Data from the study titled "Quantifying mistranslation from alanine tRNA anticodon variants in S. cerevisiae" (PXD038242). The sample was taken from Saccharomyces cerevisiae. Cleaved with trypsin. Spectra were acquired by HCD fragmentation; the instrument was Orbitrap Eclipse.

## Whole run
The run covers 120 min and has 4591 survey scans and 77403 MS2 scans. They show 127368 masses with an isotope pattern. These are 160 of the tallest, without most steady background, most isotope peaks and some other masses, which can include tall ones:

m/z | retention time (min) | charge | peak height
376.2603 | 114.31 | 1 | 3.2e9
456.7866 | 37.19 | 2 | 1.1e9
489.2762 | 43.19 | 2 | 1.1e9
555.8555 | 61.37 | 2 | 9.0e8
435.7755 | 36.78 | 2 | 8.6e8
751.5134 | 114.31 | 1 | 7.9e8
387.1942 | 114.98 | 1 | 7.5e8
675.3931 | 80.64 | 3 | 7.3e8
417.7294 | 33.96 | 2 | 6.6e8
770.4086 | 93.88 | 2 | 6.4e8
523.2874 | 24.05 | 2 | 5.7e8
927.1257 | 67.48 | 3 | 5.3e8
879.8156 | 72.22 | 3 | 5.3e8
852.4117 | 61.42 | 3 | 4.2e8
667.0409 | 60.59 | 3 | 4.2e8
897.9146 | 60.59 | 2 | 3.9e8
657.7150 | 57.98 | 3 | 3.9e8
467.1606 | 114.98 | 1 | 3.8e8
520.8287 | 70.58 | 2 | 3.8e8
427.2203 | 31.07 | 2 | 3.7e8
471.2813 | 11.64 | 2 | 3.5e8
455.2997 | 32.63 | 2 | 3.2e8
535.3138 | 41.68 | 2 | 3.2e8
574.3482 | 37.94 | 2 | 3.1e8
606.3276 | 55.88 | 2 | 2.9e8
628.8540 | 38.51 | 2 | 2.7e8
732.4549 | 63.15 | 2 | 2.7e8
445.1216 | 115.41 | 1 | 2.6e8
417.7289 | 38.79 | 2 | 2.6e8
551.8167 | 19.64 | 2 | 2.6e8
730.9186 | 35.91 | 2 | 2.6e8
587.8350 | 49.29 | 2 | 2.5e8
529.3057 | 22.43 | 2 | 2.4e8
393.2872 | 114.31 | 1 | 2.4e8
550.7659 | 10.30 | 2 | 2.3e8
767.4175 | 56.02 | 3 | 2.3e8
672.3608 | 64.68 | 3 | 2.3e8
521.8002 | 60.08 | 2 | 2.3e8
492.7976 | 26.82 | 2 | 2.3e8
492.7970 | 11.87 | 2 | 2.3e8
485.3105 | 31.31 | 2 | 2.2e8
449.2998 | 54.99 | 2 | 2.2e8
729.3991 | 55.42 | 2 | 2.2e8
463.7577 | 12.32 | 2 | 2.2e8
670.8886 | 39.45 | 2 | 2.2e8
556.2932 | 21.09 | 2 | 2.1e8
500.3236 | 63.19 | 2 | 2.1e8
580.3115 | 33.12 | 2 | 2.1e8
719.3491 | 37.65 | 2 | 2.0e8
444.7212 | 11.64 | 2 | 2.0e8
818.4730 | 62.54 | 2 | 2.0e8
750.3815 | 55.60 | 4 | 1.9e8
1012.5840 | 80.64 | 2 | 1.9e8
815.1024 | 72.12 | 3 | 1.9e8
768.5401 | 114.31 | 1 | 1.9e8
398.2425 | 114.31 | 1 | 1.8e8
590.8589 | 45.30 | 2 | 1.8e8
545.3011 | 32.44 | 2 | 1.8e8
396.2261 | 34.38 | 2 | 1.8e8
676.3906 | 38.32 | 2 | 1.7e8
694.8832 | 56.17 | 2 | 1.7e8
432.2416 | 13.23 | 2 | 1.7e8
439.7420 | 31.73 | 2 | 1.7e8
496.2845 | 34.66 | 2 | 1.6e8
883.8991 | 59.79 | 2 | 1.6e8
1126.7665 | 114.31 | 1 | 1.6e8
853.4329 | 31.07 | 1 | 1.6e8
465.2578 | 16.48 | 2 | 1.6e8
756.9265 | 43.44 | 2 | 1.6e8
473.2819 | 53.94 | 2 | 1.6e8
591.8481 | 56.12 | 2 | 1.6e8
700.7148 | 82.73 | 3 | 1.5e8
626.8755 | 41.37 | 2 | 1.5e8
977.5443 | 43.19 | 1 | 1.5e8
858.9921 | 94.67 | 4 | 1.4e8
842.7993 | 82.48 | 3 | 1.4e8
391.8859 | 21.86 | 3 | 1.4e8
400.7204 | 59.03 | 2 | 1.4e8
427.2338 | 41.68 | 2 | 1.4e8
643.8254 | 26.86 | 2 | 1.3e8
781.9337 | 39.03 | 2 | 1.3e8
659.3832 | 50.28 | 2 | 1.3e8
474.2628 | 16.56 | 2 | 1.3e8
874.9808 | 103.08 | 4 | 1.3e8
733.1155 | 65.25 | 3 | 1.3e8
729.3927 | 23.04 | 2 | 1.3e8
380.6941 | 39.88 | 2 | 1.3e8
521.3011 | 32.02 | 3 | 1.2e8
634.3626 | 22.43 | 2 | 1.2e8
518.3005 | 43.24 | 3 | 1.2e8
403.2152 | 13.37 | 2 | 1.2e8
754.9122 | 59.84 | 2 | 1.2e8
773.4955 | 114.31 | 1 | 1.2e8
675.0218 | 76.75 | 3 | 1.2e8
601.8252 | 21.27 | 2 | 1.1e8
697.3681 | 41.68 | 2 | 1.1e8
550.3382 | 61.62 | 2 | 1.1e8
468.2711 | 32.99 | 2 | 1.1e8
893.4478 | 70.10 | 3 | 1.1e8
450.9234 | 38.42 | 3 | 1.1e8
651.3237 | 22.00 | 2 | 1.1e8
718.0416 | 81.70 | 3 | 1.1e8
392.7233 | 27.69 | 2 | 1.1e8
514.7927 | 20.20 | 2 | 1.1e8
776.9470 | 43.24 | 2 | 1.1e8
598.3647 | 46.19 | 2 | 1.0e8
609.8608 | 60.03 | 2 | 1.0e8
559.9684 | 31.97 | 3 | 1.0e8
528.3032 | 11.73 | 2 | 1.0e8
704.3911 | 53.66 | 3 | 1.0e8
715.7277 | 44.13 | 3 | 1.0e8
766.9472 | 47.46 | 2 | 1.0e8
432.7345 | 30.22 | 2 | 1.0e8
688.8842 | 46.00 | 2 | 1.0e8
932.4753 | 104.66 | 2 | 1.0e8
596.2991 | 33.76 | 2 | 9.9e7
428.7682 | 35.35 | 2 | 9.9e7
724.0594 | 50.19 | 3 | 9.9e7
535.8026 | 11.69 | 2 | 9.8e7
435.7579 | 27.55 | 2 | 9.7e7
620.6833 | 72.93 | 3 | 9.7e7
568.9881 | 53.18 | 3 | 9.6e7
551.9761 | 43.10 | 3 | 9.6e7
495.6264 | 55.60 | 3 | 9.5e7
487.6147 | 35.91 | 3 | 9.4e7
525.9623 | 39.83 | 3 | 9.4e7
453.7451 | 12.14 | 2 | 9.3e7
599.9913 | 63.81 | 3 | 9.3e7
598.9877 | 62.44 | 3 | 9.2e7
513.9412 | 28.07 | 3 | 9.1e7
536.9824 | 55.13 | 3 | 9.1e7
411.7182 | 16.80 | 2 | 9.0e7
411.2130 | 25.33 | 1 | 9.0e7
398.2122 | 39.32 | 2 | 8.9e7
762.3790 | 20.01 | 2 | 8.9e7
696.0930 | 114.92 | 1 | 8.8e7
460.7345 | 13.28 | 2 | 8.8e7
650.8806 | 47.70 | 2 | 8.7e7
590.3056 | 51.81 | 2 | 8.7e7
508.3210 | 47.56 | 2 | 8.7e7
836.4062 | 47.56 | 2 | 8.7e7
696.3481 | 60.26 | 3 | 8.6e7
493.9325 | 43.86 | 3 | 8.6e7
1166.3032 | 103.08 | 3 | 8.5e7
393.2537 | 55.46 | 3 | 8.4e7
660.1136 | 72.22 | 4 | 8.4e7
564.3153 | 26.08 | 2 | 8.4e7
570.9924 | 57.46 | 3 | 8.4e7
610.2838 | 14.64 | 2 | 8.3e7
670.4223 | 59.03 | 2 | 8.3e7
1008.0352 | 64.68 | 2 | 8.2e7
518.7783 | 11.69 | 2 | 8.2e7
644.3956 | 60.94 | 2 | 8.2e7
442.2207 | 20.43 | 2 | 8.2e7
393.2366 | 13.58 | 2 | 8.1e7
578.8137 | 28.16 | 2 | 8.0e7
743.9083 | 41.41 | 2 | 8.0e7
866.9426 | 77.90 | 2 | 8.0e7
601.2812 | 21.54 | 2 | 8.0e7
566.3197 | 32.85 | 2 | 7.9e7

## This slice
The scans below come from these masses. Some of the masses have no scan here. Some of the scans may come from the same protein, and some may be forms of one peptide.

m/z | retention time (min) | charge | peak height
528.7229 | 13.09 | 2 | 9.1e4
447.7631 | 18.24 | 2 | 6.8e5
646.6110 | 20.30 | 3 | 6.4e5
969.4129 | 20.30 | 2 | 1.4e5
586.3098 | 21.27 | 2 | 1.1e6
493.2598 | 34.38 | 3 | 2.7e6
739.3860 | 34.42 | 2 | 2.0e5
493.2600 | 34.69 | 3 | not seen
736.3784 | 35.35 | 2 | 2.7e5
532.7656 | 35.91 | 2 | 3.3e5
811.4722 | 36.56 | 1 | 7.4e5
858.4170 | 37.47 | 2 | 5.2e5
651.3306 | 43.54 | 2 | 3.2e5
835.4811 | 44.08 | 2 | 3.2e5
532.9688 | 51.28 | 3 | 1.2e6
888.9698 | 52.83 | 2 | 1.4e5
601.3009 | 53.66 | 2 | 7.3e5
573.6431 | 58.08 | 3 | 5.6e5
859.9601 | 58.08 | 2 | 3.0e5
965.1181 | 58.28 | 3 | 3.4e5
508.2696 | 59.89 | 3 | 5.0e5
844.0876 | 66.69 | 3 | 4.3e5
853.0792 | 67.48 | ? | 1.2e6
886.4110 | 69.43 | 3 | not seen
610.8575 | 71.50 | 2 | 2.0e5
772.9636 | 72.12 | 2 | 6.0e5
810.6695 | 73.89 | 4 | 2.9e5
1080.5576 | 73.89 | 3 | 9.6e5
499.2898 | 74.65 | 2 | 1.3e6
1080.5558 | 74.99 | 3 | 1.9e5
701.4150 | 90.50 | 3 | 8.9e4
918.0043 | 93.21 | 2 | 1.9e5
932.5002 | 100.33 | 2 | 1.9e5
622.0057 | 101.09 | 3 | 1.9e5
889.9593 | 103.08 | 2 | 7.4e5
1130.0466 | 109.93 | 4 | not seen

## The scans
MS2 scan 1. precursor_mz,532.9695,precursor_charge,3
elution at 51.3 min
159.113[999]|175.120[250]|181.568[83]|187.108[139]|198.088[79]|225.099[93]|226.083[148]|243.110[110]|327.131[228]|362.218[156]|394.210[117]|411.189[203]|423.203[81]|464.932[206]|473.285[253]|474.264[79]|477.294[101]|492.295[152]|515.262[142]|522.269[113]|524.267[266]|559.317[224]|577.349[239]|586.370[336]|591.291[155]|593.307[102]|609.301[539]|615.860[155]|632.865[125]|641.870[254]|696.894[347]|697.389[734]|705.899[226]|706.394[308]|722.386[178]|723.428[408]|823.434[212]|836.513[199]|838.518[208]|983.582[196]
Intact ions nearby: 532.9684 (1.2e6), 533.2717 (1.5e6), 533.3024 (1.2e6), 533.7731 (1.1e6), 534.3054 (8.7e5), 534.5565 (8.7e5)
Marked peaks: y1 +R at 175.120, y3 +QK[+42.0106] at 473.285, y4 +I at 586.370, y5 +H at 723.428, y5^2 at 362.218, y6 +L at 836.513, y7 +F at 983.582, y7^2 at 492.295, y8^2 +K[+42.0106] at 577.349, y9^2 +E at 641.870, y10^2 +Q at 705.899, b2 +SV at 187.108, y9-18^2 at 632.865, y10-18^2 at 696.894, y10-17^2 at 697.389, a2 at 159.113
Matches:
1) SVQEK[+42.0106]FLHIQK[+42.0106]R | very likely, 90%
Source protein: Hsp90 co-chaperone Cdc37 (CDC37, P06101)

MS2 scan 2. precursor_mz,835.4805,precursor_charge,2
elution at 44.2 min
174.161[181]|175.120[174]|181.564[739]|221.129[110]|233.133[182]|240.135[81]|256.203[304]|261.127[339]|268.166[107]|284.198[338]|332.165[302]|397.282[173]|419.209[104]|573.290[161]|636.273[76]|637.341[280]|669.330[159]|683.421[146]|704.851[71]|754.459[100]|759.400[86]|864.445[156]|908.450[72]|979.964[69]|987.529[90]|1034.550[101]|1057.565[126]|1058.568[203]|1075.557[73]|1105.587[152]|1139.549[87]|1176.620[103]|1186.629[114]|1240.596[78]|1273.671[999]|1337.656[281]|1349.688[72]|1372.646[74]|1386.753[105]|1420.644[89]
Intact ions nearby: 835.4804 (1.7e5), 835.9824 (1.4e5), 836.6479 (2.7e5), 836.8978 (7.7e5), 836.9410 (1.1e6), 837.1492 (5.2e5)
Marked peaks: no ion series assigned
Matches: no reliable match

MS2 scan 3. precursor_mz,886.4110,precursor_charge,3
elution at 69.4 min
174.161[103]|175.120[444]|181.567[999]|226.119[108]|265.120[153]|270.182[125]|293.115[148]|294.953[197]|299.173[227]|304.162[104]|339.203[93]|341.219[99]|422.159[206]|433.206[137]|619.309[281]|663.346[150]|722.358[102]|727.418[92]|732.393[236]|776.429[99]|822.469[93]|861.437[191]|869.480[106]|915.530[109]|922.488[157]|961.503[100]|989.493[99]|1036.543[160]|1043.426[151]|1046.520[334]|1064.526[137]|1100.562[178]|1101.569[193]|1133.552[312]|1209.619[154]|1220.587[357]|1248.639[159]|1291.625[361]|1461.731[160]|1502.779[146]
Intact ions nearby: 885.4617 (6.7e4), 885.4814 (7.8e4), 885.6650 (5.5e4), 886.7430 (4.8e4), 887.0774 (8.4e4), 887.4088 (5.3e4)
Marked peaks: y1 +R at 175.120, y2 +E at 304.162, y3 +E at 433.206, y5 +SV at 619.309, y6 +L at 732.393, y7 +E at 861.437, y8 +Q at 989.493, y9 +G at 1046.520, y10 +S at 1133.552, y11 +S at 1220.587, y12 +A at 1291.625, y14 +AV at 1461.731, b2 +YE at 293.115, b3 +E at 422.159, y14-18^2 at 722.358, a2 at 265.120, int K[+42.0106]AV at 341.219
Matches:
1) YEEMVENMK[+42.0106]AVASSGQELSVEER | near certain, 99%
Source protein: Protein BMH2 (BMH2, P34730)

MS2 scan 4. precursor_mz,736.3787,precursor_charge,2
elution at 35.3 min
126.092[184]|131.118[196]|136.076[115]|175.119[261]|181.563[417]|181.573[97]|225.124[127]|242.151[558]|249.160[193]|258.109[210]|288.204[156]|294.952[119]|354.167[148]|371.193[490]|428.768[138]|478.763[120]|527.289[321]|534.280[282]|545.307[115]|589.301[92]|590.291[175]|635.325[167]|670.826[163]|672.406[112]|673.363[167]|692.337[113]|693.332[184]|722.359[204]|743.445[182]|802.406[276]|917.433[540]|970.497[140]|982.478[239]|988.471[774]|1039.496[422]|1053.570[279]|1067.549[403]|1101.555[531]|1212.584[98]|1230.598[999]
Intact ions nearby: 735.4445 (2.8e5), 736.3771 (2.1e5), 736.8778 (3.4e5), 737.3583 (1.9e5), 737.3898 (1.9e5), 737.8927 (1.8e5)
Marked peaks: y1 +R at 175.119, y2 +L at 288.204, y4 +QE at 545.307, y5 +Q at 673.363, y6 +E at 802.406, y7 +D at 917.433, y8 +A at 988.471, y9 +L at 1101.555, y10 +E at 1230.598, b2 +IQ at 242.151, b3 +E at 371.193, y4-18 at 527.289, y10-18 at 1212.584, y11-18^2 at 670.826, b2-17 at 225.124, b3-17 at 354.167, int QE at 258.109
Matches:
1) IQELADEQQELR | near certain, 99%
Source protein: F-box protein YLR352W (YLR352W, Q06479)

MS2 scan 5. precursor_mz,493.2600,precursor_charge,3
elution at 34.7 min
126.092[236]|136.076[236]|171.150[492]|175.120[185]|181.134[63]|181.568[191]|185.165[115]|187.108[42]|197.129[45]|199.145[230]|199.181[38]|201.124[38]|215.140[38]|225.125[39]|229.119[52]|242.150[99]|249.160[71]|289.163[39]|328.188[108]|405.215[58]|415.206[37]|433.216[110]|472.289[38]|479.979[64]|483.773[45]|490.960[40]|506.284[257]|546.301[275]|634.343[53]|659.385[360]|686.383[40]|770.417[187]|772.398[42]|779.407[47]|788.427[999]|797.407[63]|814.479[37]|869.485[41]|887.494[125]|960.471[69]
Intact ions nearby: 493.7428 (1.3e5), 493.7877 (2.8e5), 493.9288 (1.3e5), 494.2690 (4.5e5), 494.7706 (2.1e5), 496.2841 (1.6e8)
Marked peaks: y1 +R at 175.120, y4 +PPH at 506.284, y5 +Q at 634.343, y6 +Y at 797.407, y7 +Y at 960.471, a2 at 249.160, imm. K(ac)-17 at 126.092, imm. Y at 136.076
Matches:
1) IYAK[+42.0106]YYQPPHR | likely, 80%
2) [+42.0106]-IYAKYYQPPHR | long shot, 15%
The fragments leave the site open.
Source protein: Coatomer subunit zeta (RET3, P53600)

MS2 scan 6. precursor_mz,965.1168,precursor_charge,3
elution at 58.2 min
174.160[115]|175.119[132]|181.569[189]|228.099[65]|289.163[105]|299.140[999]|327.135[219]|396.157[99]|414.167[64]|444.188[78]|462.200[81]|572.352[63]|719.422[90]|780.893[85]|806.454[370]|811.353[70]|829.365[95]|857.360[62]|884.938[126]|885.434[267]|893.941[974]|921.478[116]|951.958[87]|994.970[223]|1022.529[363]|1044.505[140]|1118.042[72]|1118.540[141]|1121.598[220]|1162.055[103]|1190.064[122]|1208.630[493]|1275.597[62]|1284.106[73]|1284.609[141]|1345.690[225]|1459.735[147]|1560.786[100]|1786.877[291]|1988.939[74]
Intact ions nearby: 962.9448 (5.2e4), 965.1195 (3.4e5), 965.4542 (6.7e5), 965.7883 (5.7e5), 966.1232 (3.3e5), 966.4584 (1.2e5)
Marked peaks: y1 +R at 175.119, y2 +N at 289.163, y4 +K[+42.0106]I at 572.352, y5 +F at 719.422, y6 +S at 806.454, y7 +D at 921.478, y8 +T at 1022.529, y9 +V at 1121.598, y10 +S at 1208.630, y11 +H at 1345.690, y12 +N at 1459.735, y13 +T at 1560.786, y13^2 at 780.893, y15 +PE at 1786.877, y15^2 at 893.941, y17 +SD at 1988.939, y17^2 at 994.970, y18^2 +V at 1044.505, y19^2 +F at 1118.042, y21^2 +GS at 1190.064, y23^2 +ST at 1284.106, b2 +YY at 327.135, b3 +S at 414.167, y15-18^2 at 884.938, y15-17^2 at 885.434, y23-17^2 at 1275.597, b3-18 at 396.157, a2 at 299.140, y19^2 M+1 at 1118.540, y23^2 M+1 at 1284.609
Matches:
1) YYSTGSFVSDPETNHSVTDSFK[+42.0106]INR | near certain, 99%
Source protein: 2-acyl-1-lysophosphatidylinositol acyltransferase (CST26, P38226)

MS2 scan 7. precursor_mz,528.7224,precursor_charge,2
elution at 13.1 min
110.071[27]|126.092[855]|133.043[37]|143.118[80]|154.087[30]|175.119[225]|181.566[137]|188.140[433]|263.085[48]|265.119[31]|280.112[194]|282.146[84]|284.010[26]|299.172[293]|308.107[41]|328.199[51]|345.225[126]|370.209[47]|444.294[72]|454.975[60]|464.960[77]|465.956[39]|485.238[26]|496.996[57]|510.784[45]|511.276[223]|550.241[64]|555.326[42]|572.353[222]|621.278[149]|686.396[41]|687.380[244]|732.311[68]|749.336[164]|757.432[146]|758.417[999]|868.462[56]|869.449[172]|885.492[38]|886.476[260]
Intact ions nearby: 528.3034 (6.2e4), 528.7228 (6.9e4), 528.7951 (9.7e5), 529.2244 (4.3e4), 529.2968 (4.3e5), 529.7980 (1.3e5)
Marked peaks: y1 +R at 175.119, y4 +TC[+57.0215]N at 550.241, y5 +A at 621.278, y6 +Q at 749.336, b2 +C[+57.0215]F at 308.107, y6-17 at 732.311, a1 at 133.043, a2 at 280.112
Matches:
1) C[+57.0215]FQATC[+57.0215]NR | very likely, 85%
2) none of these | long shot, 15%
Source protein: Ubiquitin carboxyl-terminal hydrolase 14 (UBP14, P38237)

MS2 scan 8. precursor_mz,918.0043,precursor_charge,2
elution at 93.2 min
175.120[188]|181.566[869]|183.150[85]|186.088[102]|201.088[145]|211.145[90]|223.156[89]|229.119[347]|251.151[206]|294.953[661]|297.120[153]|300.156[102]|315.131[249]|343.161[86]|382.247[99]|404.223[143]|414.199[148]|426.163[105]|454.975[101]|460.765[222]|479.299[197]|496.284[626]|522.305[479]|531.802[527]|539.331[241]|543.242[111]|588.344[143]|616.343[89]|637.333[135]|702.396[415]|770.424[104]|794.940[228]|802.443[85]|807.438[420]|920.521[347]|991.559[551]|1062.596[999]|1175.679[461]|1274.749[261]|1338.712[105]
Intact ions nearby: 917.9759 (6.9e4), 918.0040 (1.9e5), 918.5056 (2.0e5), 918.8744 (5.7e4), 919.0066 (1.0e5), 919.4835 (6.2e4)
Marked peaks: b2 +HL at 251.151, b6 at 637.333, b7 +K[+42.0106] at 807.438, b8 +L at 920.521, b8^2 at 460.765, b9 +A at 991.559, b9^2 at 496.284, b10 +A at 1062.596, b10^2 at 531.802, b11 +L at 1175.679, b11^2 at 588.344, b12 +V at 1274.749, b13^2 +E at 702.396, b15^2 +NA at 794.940, y2-18 at 229.119, y3-18 at 300.156, y4-18 at 414.199, y5-18 at 543.242, a2 at 223.156, int NA at 186.088, int AE at 201.088, int ENA-18 at 297.120, int ENA at 315.131, int VEN at 343.161
Matches:
1) HLASVEK[+42.0106]LAALVENAEV | near certain, 99%
Source protein: mRNA-binding protein PUF3 (PUF3, Q07807)

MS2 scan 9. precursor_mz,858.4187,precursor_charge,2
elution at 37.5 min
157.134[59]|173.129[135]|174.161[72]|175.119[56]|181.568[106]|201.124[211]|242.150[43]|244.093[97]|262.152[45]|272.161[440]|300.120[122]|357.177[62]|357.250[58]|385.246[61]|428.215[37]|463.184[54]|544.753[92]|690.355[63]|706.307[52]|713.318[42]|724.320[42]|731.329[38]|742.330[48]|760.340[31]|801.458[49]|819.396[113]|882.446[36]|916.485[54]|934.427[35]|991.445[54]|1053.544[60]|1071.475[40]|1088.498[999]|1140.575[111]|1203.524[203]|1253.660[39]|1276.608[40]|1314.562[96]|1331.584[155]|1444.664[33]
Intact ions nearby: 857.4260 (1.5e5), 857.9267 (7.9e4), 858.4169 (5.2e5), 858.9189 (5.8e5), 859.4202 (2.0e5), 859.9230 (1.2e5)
Marked peaks: y1 +R at 175.119, y2 +S at 262.152, y6 at 690.355, y7 +E at 819.396, y8 +D at 934.427, y9 +G at 991.445, y10 +P at 1088.498, y10^2 at 544.753, y11 +D at 1203.524, y12 +Q at 1331.584, y13 +I at 1444.664, b2 +SL at 201.124, b3 +A at 272.161, b4 +I at 385.246, y10-17 at 1071.475, y12-17 at 1314.562, a2 at 173.129, a4 at 357.250, int IQ at 242.150, int QD at 244.093, int IQD at 357.177, int AIQD at 428.215
Matches:
1) SLAIQDPGDESNNISR | near certain, 99%
Source protein: Poly(A) RNA polymerase protein 2 (PAP2, P53632)

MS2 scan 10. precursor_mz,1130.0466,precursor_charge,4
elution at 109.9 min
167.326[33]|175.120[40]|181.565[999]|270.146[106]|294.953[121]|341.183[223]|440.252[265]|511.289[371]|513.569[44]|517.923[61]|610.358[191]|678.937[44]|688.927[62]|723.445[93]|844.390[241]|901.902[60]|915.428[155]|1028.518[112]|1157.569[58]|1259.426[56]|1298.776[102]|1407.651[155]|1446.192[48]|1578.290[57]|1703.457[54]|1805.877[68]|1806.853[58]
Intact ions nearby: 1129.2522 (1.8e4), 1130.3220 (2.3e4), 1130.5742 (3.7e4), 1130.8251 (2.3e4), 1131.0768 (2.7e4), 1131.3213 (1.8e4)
Marked peaks: no ion series assigned
Matches: unassigned

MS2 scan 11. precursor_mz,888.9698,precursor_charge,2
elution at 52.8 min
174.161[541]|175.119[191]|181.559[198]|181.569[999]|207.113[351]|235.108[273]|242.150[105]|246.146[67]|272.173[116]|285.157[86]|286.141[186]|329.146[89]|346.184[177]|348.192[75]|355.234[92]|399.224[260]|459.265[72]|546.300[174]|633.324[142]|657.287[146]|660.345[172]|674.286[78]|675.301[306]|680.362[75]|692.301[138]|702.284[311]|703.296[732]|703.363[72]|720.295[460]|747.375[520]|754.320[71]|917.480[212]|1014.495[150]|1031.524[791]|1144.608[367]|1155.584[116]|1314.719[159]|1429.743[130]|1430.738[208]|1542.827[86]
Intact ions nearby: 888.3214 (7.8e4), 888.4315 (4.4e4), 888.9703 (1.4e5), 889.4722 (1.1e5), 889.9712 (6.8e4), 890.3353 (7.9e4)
Marked peaks: y1 +R at 175.119, y3 +GN at 346.184, y4 +L at 459.265, y5 +S at 546.300, y6 +N at 660.345, y7 +S at 747.375, y8 +K[+42.0106] at 917.480, y9 +N at 1031.524, y10 +L at 1144.608, y11 +K[+42.0106] at 1314.719, y12 +D at 1429.743, y13 +L at 1542.827, b2 +AY at 235.108, b3 +L at 348.192, b5 +DK[+42.0106] at 633.324, y9-17 at 1014.495, a2 at 207.113, int NK[+42.0106] at 285.157, int DK[+42.0106] at 286.141, int LDK[+42.0106] at 399.224, y12 M+1 at 1430.738
Matches:
1) AYLDK[+42.0106]LNK[+42.0106]SNSLGNR | very likely, 90%
Source protein: mRNA-binding protein PUF3 (PUF3, Q07807)

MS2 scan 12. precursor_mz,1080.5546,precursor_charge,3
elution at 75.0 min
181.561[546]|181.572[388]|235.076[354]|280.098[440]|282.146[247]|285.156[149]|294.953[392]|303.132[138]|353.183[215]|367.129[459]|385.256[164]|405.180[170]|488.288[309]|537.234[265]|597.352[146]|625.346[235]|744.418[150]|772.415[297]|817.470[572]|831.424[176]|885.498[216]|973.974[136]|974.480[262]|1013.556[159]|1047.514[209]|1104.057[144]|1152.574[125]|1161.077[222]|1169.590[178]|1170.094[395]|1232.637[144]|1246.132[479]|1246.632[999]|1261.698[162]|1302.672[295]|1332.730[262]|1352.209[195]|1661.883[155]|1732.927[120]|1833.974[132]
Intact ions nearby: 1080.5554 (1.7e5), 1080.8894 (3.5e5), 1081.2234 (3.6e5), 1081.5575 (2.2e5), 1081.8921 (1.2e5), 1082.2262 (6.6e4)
Marked peaks: y3 +PIR at 385.256, y7 at 817.470, y11 at 1261.698, y12 +A at 1332.730, y15 +SEI at 1661.883, y16 +A at 1732.927, y17 +T at 1833.974, b2-18 at 282.146, b3-18 at 353.183
Matches:
1) EK[+42.0106]ATNSSLEAYK[+42.0106]TASEIATTELPPTHPIR | toss-up, 40%
2) none of these | toss-up, 60%
Source protein: Protein BMH2 (BMH2, P34730), if the peptide is right

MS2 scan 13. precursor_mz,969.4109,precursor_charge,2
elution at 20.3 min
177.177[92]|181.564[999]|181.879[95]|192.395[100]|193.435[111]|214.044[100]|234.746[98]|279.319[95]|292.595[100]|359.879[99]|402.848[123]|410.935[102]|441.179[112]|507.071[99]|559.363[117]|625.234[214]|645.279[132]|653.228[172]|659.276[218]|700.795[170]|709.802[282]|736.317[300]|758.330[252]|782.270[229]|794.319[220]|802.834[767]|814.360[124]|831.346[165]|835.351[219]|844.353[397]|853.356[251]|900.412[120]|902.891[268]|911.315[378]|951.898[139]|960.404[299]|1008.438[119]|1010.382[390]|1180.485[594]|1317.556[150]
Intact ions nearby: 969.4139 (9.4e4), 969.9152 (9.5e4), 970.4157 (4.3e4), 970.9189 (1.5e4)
Marked peaks: y7 at 758.330, b7 at 653.228, b8 +E at 782.270, b9 +E at 911.315, b10 +V at 1010.382, b11 +K[+42.0106] at 1180.485, b12 +H at 1317.556, b12^2 at 659.276, b13^2 +T at 709.802, b15^2 +AD at 802.834, b16^2 +T at 853.356, b17^2 +V at 902.891, b13-18^2 at 700.795, b14-18^2 at 736.317, b15-17^2 at 794.319, b16-18^2 at 844.353, a7 at 625.234, precursor-18^2 at 960.404
Matches:
1) DGGGDNHEEVK[+42.0106]HTADTVD | near certain, 99%
Source protein: Hsp90 co-chaperone Cdc37 (CDC37, P06101)

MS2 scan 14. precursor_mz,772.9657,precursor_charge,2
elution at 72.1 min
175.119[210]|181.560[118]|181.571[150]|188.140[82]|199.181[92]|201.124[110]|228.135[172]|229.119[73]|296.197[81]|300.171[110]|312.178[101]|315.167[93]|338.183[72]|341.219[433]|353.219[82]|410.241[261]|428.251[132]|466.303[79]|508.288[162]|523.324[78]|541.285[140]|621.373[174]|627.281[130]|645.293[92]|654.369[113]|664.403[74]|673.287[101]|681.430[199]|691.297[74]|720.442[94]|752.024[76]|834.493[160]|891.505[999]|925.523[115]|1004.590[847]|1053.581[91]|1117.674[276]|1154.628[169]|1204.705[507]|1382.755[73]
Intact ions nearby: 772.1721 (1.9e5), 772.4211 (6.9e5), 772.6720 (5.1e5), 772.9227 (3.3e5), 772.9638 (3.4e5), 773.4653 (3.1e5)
Marked peaks: y1 +R at 175.119, y2 +Y at 338.183, y3 +K[+42.0106] at 508.288, y4 +I at 621.373, y5 +V at 720.442, y7 +GN at 891.505, y8 +L at 1004.590, y9 +I at 1117.674, y10 +S at 1204.705, b3 +LGK[+42.0106] at 341.219, b4 +S at 428.251, b4-18 at 410.241, b5-18 at 523.324, int SI at 201.124, int GK[+42.0106] at 228.135, int GK[+42.0106]S at 315.167
Matches:
1) LGK[+42.0106]SILGNVIK[+42.0106]YR | very likely, 90%
Source protein: Poly(A) RNA polymerase protein 2 (PAP2, P53632)

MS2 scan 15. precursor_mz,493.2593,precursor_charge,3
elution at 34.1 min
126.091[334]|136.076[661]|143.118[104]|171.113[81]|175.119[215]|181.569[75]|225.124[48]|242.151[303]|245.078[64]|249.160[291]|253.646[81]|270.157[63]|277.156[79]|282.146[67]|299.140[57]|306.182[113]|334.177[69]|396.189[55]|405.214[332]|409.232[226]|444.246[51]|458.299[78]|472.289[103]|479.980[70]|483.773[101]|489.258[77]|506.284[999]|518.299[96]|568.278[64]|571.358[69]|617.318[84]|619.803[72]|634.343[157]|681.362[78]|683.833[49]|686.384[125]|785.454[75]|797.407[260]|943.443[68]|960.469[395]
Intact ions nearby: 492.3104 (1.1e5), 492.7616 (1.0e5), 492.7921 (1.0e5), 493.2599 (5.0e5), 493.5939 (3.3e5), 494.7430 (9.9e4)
Marked peaks: y1 +R at 175.119, y3 +PH at 409.232, y4 +P at 506.284, y4^2 at 253.646, y5 +Q at 634.343, y6 +Y at 797.407, y7 +Y at 960.469, b2 +IY at 277.156, b4 +AK[+42.0106] at 518.299, b5 +Y at 681.362, y4-17 at 489.258, y5-17 at 617.318, y7-17 at 943.443, a2 at 249.160, int AK[+42.0106] at 242.151, int K[+42.0106]Y-28 at 306.182, int K[+42.0106]Y at 334.177, int YAK[+42.0106] at 405.214, int YAK[+42.0106]Y at 568.278, imm. K(ac)-17 at 126.091, imm. Y at 136.076, imm. K(ac) at 143.118
Matches:
1) IYAK[+42.0106]YYQPPHR | very likely, 95%
Source protein: Coatomer subunit zeta (RET3, P53600)

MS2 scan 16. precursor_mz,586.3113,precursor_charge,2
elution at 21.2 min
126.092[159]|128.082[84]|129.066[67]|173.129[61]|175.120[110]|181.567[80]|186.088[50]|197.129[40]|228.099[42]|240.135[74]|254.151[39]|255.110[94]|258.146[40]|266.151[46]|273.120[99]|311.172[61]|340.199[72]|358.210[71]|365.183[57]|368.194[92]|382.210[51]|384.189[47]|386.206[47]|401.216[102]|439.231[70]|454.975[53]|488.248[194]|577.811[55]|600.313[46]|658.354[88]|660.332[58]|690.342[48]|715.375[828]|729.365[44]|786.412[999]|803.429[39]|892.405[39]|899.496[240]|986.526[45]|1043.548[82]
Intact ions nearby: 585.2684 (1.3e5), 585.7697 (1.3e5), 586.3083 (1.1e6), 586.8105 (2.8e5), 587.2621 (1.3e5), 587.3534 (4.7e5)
Marked peaks: y1 +R at 175.120, y3 +PE at 401.216, y4 +S at 488.248, y5 +K[+42.0106] at 658.354, y6 +G at 715.375, y7 +A at 786.412, y8 +L at 899.496, y9 +S at 986.526, y10 +G at 1043.548, b2 +GA at 129.066, b3 +G at 186.088, b4 +S at 273.120, b5 +L at 386.206, y3-17 at 384.189, b4-18 at 255.110, b5-18 at 368.194, b6-18 at 439.231, a5 at 358.210, int K[+42.0106]S-18 at 240.135, int K[+42.0106]S at 258.146, imm. K(ac)-17 at 126.092
Matches:
1) GAGSLAGK[+42.0106]SPER | near certain, 99%
Source protein: 2-acyl-1-lysophosphatidylinositol acyltransferase (CST26, P38226)

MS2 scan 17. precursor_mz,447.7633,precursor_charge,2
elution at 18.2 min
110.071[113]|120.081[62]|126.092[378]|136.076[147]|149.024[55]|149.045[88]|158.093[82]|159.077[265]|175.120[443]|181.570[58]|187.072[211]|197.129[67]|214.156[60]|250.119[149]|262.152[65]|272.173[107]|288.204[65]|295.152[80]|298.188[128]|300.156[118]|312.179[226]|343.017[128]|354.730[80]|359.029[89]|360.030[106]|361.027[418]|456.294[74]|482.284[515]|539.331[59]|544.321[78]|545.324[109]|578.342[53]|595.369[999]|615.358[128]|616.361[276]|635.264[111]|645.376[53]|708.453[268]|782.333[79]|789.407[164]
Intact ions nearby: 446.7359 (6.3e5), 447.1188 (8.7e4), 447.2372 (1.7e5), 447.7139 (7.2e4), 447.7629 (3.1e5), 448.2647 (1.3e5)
Marked peaks: y1 +R at 175.120, y2 +H at 312.179, y3 +K[+42.0106] at 482.284, y4 +L at 595.369, y4^2 at 298.188, y5 +I at 708.453, y5^2 at 354.730, b2 +DA at 187.072, b3 +I at 300.156, y1-17 at 158.093, y2-17 at 295.152, y4-17 at 578.342, a2 at 159.077, imm. H at 110.071, imm. K(ac)-17 at 126.092
Matches:
1) DAILK[+42.0106]HR | near certain, 99%
Source protein: Hsp90 co-chaperone Cdc37 (CDC37, P06101)

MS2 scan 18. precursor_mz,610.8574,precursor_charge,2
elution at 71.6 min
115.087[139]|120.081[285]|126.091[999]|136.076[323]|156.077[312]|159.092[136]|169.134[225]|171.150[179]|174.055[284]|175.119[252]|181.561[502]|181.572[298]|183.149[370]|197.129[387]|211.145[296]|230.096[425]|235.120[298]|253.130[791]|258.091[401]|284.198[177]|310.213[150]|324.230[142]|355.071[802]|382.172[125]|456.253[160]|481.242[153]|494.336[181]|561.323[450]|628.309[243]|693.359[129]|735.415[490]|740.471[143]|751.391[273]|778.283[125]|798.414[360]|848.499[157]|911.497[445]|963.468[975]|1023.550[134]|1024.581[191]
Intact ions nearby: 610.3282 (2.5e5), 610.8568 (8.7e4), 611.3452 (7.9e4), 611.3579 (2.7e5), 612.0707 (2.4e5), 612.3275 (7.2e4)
Marked peaks: y1 +H at 156.077, y2 +P at 253.130, y3 +E at 382.172, y4 +V at 481.242, y5 +F at 628.309, y6 +K[+42.0106] at 798.414, y7 +I at 911.497, y7^2 at 456.253, y8 +I at 1024.581, y9^2 +P at 561.323, b2 +VP at 197.129, b3 +I at 310.213, b6 +IK[+42.0106]F at 740.471, y2-18 at 235.120, a2 at 169.134, int PII at 324.230, int PIIK[+42.0106] at 494.336, imm. F at 120.081, imm. K(ac)-17 at 126.091
Matches:
1) VPIIK[+42.0106]FVEPH | near certain, 99%
Source protein: Poly(A) RNA polymerase protein 2 (PAP2, P53632)

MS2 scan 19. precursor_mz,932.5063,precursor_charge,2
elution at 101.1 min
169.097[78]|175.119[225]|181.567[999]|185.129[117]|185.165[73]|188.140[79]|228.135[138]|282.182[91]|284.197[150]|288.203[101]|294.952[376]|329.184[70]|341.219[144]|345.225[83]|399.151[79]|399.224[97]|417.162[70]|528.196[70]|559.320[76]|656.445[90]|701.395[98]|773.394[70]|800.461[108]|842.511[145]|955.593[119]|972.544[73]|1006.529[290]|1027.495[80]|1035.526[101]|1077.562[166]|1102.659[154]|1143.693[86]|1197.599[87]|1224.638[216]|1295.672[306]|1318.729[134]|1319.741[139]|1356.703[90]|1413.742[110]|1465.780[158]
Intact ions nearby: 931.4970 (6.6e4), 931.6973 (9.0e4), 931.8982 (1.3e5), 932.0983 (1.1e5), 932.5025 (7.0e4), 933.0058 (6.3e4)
Marked peaks: y1 +R at 175.119, y9 at 1006.529, y10 +A at 1077.562, y11 +F at 1224.638, y12 +A at 1295.672, y13 +K[+42.0106] at 1465.780, b3 +DIK[+42.0106] at 399.224, int LTN at 329.184, int K[+42.0106]K[+42.0106]AF at 559.320
Matches:
1) DIK[+42.0106]K[+42.0106]AFAGAFDLLTNR | toss-up, 40%
2) none of these | toss-up, 60%
Source protein: Poly(A) RNA polymerase protein 2 (PAP2, P53632), if the peptide is right

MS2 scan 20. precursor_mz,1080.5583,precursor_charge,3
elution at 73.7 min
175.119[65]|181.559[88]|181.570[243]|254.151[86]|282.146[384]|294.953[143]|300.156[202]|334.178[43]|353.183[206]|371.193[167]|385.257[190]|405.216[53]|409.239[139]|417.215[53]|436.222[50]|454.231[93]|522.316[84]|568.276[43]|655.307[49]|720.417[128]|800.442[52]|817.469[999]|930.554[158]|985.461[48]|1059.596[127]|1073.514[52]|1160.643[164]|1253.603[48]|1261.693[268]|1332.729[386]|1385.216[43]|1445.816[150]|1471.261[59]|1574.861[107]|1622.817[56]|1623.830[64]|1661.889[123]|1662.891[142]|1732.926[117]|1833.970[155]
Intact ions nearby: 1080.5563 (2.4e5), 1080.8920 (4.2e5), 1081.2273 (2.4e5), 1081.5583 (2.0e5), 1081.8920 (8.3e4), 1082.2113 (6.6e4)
Marked peaks: y1 +R at 175.119, y3 +PI at 385.257, y4 +H at 522.316, y6 +PT at 720.417, y7 +P at 817.469, y7^2 at 409.239, y8 +L at 930.554, y9 +E at 1059.596, y10 +T at 1160.643, y11 +T at 1261.693, y12 +A at 1332.729, y13 +I at 1445.816, y14 +E at 1574.861, y15 +S at 1661.889, y16 +A at 1732.926, y17 +T at 1833.970, b2 +EK[+42.0106] at 300.156, b3 +A at 371.193, b10 at 1073.514, y7-17 at 800.442, b2-18 at 282.146, b3-18 at 353.183, b4-18 at 454.231, b5-18 at 568.276, b6-18 at 655.307, int YK[+42.0106] at 334.178, int AYK[+42.0106] at 405.216, y15 M+1 at 1662.891
Matches:
1) EK[+42.0106]ATNSSLEAYK[+42.0106]TASEIATTELPPTHPIR | very likely, 90%
Source protein: Protein BMH2 (BMH2, P34730)

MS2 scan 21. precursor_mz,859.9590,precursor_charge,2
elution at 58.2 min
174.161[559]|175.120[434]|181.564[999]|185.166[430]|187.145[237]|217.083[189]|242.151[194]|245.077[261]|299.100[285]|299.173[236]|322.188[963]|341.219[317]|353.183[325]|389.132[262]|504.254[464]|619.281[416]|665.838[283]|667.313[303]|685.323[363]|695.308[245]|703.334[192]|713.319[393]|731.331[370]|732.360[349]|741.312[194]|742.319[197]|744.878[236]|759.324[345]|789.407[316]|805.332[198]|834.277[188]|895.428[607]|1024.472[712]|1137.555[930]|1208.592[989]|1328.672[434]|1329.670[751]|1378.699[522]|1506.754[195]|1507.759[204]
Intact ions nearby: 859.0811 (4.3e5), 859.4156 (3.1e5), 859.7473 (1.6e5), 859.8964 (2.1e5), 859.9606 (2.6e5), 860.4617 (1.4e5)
Marked peaks: y1 +R at 175.120, y4 +SNQ at 504.254, y5 +D at 619.281, y6 +I at 732.360, y7 +Y at 895.428, y8 +E at 1024.472, y9 +L at 1137.555, y10 +A at 1208.592, y11 +K[+42.0106] at 1378.699, y12 +Q at 1506.754, b3 +VIQ at 341.219, y12-18^2 at 744.878, a2 at 185.166, int IQ at 242.151, int QK[+42.0106] at 299.173, y12 M+1 at 1507.759
Matches:
1) VIQK[+42.0106]ALEYIDSNQR | near certain, 99%
Source protein: mRNA-binding protein PUF3 (PUF3, Q07807)

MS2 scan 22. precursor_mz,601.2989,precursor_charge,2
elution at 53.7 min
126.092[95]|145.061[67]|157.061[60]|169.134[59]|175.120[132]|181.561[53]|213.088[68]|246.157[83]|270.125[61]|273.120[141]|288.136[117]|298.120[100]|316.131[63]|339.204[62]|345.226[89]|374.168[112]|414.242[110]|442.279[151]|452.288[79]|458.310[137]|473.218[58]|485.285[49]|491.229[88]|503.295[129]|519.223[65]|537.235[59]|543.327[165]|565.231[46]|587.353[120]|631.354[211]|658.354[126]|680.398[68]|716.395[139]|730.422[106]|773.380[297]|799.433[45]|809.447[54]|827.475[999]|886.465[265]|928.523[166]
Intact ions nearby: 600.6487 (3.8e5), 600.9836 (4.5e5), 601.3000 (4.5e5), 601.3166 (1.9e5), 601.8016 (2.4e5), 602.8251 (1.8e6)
Marked peaks: y1 +R at 175.120, y3 +GL at 345.226, y4 +P at 442.279, y5 +T at 543.327, y6 +D at 658.354, y7 +D at 773.380, y8 +L at 886.465, b2 +EW at 316.131, b2-18 at 298.120, a2 at 288.136
Matches:
1) EWLDDTPGLR | near certain, 99%
Source protein: Poly(A) RNA polymerase protein 2 (PAP2, P53632)

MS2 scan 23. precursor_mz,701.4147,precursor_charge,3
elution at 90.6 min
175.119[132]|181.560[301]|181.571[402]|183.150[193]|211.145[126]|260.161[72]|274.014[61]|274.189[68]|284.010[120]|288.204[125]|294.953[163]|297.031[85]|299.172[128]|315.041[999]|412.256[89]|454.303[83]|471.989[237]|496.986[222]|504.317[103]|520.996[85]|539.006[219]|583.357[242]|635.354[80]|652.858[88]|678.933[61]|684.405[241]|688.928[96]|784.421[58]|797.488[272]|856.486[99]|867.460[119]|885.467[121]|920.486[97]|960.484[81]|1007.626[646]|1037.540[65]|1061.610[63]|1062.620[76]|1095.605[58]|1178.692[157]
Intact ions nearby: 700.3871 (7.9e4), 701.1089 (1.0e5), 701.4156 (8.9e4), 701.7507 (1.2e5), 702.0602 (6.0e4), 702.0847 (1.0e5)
Marked peaks: y1 +R at 175.119, y5 at 583.357, y6 +T at 684.405, y7 +I at 797.488, y9 +PI at 1007.626, y9^2 at 504.317, b3 +K[+42.0106]GA at 299.172, b4 +I at 412.256, b8 at 784.421, b9 +T at 885.467, b11 +PL at 1095.605, b9-18 at 867.460
Matches:
1) K[+42.0106]GAISLGDTPLPIITPTLPR | very likely, 90%
Source protein: F-box protein YLR352W (YLR352W, Q06479)

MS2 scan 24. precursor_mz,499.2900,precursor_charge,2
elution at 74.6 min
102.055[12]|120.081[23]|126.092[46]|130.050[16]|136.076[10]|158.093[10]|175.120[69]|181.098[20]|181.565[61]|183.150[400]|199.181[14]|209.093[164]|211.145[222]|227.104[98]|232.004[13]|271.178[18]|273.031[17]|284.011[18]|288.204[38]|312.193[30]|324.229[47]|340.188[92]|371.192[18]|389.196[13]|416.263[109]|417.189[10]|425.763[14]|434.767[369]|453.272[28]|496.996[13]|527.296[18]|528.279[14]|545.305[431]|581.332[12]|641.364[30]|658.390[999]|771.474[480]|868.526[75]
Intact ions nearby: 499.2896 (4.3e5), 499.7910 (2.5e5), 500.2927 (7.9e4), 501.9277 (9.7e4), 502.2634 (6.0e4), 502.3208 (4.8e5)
Marked peaks: y1 +R at 175.120, y2 +L at 288.204, y3 +Q at 416.263, y4 +E at 545.305, y5 +L at 658.390, y6 +L at 771.474, y7 +P at 868.526, y7^2 at 434.767, b1 +[+42.0106]-S at 130.050, b2 +P at 227.104, b3 +L at 340.188, b4 +L at 453.272, y1-17 at 158.093, y2-17 at 271.178, y4-18 at 527.296, y4-17 at 528.279, y5-17 at 641.364, y7-18^2 at 425.763, b2-18 at 209.093, a1 at 102.055, a3 at 312.193, int PL-28 at 183.150, int PL at 211.145, int PLL at 324.229, int LEQ at 371.192, int PLLEQ at 581.332
Matches:
1) [+42.0106]-SPLLEQLR | very likely, 90%
Source protein: mRNA-binding protein PUF3 (PUF3, Q07807)

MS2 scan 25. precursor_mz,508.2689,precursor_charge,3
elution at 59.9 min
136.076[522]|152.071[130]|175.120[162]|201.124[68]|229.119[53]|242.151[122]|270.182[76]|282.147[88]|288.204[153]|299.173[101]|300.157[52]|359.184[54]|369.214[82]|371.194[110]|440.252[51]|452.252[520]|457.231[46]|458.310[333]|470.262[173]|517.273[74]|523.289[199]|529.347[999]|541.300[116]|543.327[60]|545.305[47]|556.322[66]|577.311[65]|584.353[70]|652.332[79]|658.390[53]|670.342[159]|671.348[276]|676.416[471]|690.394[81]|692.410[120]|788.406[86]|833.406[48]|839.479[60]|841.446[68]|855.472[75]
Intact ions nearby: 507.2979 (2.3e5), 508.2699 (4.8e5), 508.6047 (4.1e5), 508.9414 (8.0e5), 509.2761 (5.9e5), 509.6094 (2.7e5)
Marked peaks: no ion series assigned
Matches: unknown

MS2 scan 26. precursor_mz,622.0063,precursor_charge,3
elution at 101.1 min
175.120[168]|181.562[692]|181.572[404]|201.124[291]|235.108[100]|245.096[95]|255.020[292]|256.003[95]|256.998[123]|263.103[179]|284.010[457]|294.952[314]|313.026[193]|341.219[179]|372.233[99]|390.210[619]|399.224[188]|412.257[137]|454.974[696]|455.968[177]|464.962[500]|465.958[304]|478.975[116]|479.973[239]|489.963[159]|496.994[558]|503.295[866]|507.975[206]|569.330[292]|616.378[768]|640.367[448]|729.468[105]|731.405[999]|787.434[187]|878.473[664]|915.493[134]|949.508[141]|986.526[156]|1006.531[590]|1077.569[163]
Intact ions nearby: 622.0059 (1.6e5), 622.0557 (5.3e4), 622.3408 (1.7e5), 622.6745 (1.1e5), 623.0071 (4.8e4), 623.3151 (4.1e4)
Marked peaks: y1 +R at 175.120, y3 +TN at 390.210, y4 +L at 503.295, y5 +L at 616.378, y6 +D at 731.405, y7 +F at 878.473, y8 +A at 949.508, y9 +G at 1006.531, y10 +A at 1077.569, b3 +DIK[+42.0106] at 399.224, b4 +K[+42.0106] at 569.330, b5 +A at 640.367, b6 +F at 787.434, b8 +AG at 915.493, b9 +A at 986.526, a2 at 201.124, int FD-28 at 235.108, int FD at 263.103, int K[+42.0106]K[+42.0106] at 341.219, int K[+42.0106]K[+42.0106]A at 412.257
Matches:
1) DIK[+42.0106]K[+42.0106]AFAGAFDLLTNR | very likely, 85%
2) none of these | long shot, 15%
Source protein: Poly(A) RNA polymerase protein 2 (PAP2, P53632)

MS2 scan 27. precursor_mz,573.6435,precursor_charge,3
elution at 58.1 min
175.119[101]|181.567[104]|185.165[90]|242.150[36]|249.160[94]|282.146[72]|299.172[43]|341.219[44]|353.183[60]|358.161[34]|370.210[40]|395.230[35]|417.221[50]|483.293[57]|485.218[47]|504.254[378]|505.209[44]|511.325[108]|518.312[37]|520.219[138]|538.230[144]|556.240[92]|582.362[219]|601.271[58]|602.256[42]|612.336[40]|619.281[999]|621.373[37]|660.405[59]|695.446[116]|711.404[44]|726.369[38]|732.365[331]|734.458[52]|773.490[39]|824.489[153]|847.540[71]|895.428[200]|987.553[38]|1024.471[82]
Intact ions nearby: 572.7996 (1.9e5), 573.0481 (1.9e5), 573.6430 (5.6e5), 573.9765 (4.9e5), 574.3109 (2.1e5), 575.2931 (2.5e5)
Same neutral mass as scan 21, at another charge and at about the same time. The peaks in common include scan 21's b3, y1, y4, y5, y6, y7 and y8.
Marked peaks: y1 +R at 175.119, y3 +NQ at 417.221, y4 +S at 504.254, y5 +D at 619.281, y6 +I at 732.365, y7 +Y at 895.428, y8 +E at 1024.471, b3 +VIQ at 341.219, b4 +K[+42.0106] at 511.325, b5 +A at 582.362, b6 +L at 695.446, b7 +E at 824.489, b8 +Y at 987.553, y5-18 at 601.271, y5-17 at 602.256, a2 at 185.165, int IQ at 242.150, int QK[+42.0106] at 299.172, int QK[+42.0106]A at 370.210, int IQK[+42.0106]A at 483.293
Matches:
1) VIQK[+42.0106]ALEYIDSNQR | near certain, 98%
Source protein: mRNA-binding protein PUF3 (PUF3, Q07807)

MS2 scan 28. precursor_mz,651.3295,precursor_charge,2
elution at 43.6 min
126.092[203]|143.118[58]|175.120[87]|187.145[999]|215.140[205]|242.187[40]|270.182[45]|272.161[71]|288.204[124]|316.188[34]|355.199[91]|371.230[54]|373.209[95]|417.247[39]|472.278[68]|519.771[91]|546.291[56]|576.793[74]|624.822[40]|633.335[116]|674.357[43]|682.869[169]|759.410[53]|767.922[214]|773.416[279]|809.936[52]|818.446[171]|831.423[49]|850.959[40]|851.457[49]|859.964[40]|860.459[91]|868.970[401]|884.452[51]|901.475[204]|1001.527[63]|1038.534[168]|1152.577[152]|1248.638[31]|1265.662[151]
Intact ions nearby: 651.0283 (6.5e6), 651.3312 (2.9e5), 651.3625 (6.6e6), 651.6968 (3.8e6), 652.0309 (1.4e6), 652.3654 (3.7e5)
Marked peaks: y1 +R at 175.120, y6 at 831.423, y7 +K[+42.0106] at 1001.527, imm. K(ac)-17 at 126.092, imm. K(ac) at 143.118
Matches:
1) NWK[+42.0106]EDELK[+42.0106]R | toss-up, 40%
2) none of these | toss-up, 60%
Source protein: Chitin biosynthesis protein CHS6 (CHS6, P40955), if the peptide is right

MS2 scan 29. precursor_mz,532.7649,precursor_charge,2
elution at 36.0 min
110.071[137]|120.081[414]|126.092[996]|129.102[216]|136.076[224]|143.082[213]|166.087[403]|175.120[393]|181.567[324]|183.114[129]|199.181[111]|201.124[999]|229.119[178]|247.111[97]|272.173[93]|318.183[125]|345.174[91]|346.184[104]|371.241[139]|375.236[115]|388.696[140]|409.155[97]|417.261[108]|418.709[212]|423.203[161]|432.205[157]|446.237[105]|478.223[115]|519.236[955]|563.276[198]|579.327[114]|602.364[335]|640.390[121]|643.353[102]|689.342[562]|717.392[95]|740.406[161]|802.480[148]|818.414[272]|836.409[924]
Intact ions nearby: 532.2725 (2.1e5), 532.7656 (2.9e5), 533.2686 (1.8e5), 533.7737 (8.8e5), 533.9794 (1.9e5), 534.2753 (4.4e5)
Marked peaks: y1 +R at 175.120, y2 +P at 272.173, y3 +C[+57.0215] at 432.205, y4 +S at 519.236, y5 +K[+42.0106] at 689.342, y5^2 at 345.174, y6 +F at 836.409, y6^2 at 418.709, b2 +DI at 229.119, a2 at 201.124, int FK[+42.0106] at 318.183, imm. F at 120.081, imm. K(ac)-17 at 126.092
Matches:
1) DIFK[+42.0106]SC[+57.0215]PR | near certain, 99%
Source protein: Chitin biosynthesis protein CHS6 (CHS6, P40955)

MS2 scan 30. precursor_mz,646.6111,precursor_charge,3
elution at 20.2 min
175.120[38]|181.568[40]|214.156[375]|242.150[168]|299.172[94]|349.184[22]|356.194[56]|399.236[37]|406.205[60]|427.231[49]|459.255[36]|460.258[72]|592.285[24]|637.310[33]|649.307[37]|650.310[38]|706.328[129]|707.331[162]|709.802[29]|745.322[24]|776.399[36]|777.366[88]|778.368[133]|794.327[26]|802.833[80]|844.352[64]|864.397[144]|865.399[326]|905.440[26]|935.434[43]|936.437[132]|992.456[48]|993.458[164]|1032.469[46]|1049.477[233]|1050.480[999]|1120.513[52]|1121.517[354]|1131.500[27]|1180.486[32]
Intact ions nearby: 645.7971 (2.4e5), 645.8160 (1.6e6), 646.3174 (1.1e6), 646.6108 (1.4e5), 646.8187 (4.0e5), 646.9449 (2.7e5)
Same neutral mass as scan 13, in a different charge state and at about the same time. Recurring here: scan 13's b11, b13^2 and b15^2.
Marked peaks: b11 at 1180.486, b13^2 +HT at 709.802, b14^2 +A at 745.322, b15^2 +D at 802.833, b15-17^2 at 794.327, b16-18^2 at 844.352
Matches:
1) DGGGDNHEEVK[+42.0106]HTADTVD | toss-up, 55%
2) none of these | toss-up, 45%
Source protein: Hsp90 co-chaperone Cdc37 (CDC37, P06101), if the peptide is right

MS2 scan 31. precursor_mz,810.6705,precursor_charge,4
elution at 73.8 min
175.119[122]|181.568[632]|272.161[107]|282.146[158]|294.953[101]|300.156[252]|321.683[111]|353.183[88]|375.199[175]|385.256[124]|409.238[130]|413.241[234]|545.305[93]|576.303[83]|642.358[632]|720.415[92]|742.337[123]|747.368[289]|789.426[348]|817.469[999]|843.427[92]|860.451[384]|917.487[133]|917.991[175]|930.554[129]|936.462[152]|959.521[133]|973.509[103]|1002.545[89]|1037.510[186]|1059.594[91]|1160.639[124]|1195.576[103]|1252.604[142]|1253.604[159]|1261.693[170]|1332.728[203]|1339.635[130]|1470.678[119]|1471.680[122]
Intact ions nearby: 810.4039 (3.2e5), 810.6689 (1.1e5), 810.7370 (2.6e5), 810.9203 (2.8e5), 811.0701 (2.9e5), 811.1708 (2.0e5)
Marked peaks: y1 +R at 175.119, y3 +PI at 385.256, y6 +PTH at 720.415, y7 +P at 817.469, y7^2 at 409.238, y8 +L at 930.554, y9 +E at 1059.594, y10 +T at 1160.639, y11 +T at 1261.693, y12 +A at 1332.728, y17^2 at 917.487, y18^2 +K[+42.0106] at 1002.545, b2 +EK[+42.0106] at 300.156, b2-18 at 282.146, b3-18 at 353.183, b7-18 at 742.337, a2 at 272.161, y17^2 M+1 at 917.991
Matches:
1) EK[+42.0106]ATNSSLEAYK[+42.0106]TASEIATTELPPTHPIR | toss-up, 40%
2) none of these | toss-up, 60%
Source protein: Protein BMH2 (BMH2, P34730), if the peptide is right

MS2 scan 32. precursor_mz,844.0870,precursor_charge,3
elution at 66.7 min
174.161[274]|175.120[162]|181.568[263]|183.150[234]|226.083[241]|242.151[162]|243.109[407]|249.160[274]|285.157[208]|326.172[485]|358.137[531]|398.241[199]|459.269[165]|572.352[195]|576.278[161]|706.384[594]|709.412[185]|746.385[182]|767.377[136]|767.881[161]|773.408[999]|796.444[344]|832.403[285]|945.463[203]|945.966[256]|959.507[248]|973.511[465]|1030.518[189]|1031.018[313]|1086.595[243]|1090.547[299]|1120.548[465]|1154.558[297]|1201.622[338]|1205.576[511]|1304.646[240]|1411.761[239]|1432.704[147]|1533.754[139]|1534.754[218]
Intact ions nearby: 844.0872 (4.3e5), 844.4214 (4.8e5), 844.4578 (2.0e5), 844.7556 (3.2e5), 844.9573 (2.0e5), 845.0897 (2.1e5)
Marked peaks: y1 +R at 175.120, y3 +NK[+42.0106] at 459.269, y4 +L at 572.352, y5 +H at 709.412, y6 +S at 796.444, y7 +Y at 959.507, y8 +M at 1090.547, y9 +D at 1205.576, y10 +V at 1304.646, y11 +Q at 1432.704, y12 +T at 1533.754, y12^2 at 767.377, y15^2 +NLE at 945.463, y16^2 +K[+42.0106] at 1030.518, b2 +NQ at 243.109, b3 +D at 358.137, b2-17 at 226.083, int IK[+42.0106]N at 398.241, y12^2 M+1 at 767.881, y15^2 M+1 at 945.966, y16^2 M+1 at 1031.018, y12 M+1 at 1534.754
Matches:
1) NQDIK[+42.0106]NLETQVDMYSHLNK[+42.0106]R | very likely, 90%
Source protein: Hsp90 co-chaperone Cdc37 (CDC37, P06101)

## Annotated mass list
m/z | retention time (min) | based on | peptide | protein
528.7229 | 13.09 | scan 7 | C[+57.0215]FQATC[+57.0215]NR | UBP14
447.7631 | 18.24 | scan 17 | DAILK[+42.0106]HR | CDC37
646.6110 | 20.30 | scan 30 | DGGGDNHEEVK[+42.0106]HTADTVD (uncertain) | CDC37, if the peptide is right
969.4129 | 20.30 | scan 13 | DGGGDNHEEVK[+42.0106]HTADTVD | CDC37
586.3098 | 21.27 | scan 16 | GAGSLAGK[+42.0106]SPER | CST26
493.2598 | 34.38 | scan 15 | IYAK[+42.0106]YYQPPHR | RET3
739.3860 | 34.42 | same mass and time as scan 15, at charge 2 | IYAK[+42.0106]YYQPPHR | RET3
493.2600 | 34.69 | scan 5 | IYAK[+42.0106]YYQPPHR (site uncertain) | RET3
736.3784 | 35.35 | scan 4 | IQELADEQQELR | YLR352W
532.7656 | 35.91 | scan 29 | DIFK[+42.0106]SC[+57.0215]PR | CHS6
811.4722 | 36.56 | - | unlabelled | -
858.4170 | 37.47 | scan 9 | SLAIQDPGDESNNISR | PAP2
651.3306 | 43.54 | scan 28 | NWK[+42.0106]EDELK[+42.0106]R (only a guess) | CHS6, if the peptide is right
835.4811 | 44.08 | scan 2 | unlabelled | -
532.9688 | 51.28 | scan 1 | SVQEK[+42.0106]FLHIQK[+42.0106]R | CDC37
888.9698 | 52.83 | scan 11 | AYLDK[+42.0106]LNK[+42.0106]SNSLGNR | PUF3
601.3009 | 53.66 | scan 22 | EWLDDTPGLR | PAP2
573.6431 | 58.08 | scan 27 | VIQK[+42.0106]ALEYIDSNQR | PUF3
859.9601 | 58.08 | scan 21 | VIQK[+42.0106]ALEYIDSNQR | PUF3
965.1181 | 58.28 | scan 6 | YYSTGSFVSDPETNHSVTDSFK[+42.0106]INR | CST26
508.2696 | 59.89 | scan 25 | unlabelled | -
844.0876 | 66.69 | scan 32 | NQDIK[+42.0106]NLETQVDMYSHLNK[+42.0106]R | CDC37
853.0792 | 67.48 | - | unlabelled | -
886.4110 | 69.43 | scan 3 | YEEMVENMK[+42.0106]AVASSGQELSVEER | BMH2
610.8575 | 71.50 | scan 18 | VPIIK[+42.0106]FVEPH | PAP2
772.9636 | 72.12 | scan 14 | LGK[+42.0106]SILGNVIK[+42.0106]YR | PAP2
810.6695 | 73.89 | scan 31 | EK[+42.0106]ATNSSLEAYK[+42.0106]TASEIATTELPPTHPIR (only a guess) | BMH2, if the peptide is right
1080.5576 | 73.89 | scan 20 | EK[+42.0106]ATNSSLEAYK[+42.0106]TASEIATTELPPTHPIR | BMH2
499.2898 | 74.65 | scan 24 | [+42.0106]-SPLLEQLR | PUF3
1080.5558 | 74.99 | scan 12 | EK[+42.0106]ATNSSLEAYK[+42.0106]TASEIATTELPPTHPIR (only a guess) | BMH2, if the peptide is right
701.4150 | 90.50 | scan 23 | K[+42.0106]GAISLGDTPLPIITPTLPR | YLR352W
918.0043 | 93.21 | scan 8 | HLASVEK[+42.0106]LAALVENAEV | PUF3
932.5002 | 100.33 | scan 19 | DIK[+42.0106]K[+42.0106]AFAGAFDLLTNR (only a guess) | PAP2, if the peptide is right
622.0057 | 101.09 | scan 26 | DIK[+42.0106]K[+42.0106]AFAGAFDLLTNR | PAP2
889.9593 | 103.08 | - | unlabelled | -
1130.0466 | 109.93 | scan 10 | unlabelled | -

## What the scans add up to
- Scans 1, 13, 17 and 32: 4 peptides of Hsp90 co-chaperone Cdc37 (CDC37, P06101). These scans cover residues 46-65, 140-146, 344-355 and 489-506 of its 506 residues. Scan 30 may belong here too.
- Scans 3 and 20: 2 peptides of Protein BMH2 (BMH2, P34730). These scans cover residues 21-43 and 144-172 of its 273 residues. Scans 12 and 31 may belong here too.
- Scans 4 and 23: 2 peptides of F-box protein YLR352W (YLR352W, Q06479). These scans cover residues 577-596 and 679-690 of its 807 residues.
- Scans 6 and 16: 2 peptides of 2-acyl-1-lysophosphatidylinositol acyltransferase (CST26, P38226). These scans cover residues 184-195 and 347-371 of its 397 residues.
- Scans 8, 11, 21, 24 and 27: 4 peptides of mRNA-binding protein PUF3 (PUF3, Q07807). These scans cover residues 515-522, 627-640 and 848-879 of its 879 residues.
- Scans 9, 14, 18, 22 and 26: 5 peptides of Poly(A) RNA polymerase protein 2 (PAP2, P53632). These scans cover residues 278-287, 310-319, 420-435, 442-457 and 470-482 of its 584 residues. Scan 19 may belong here too.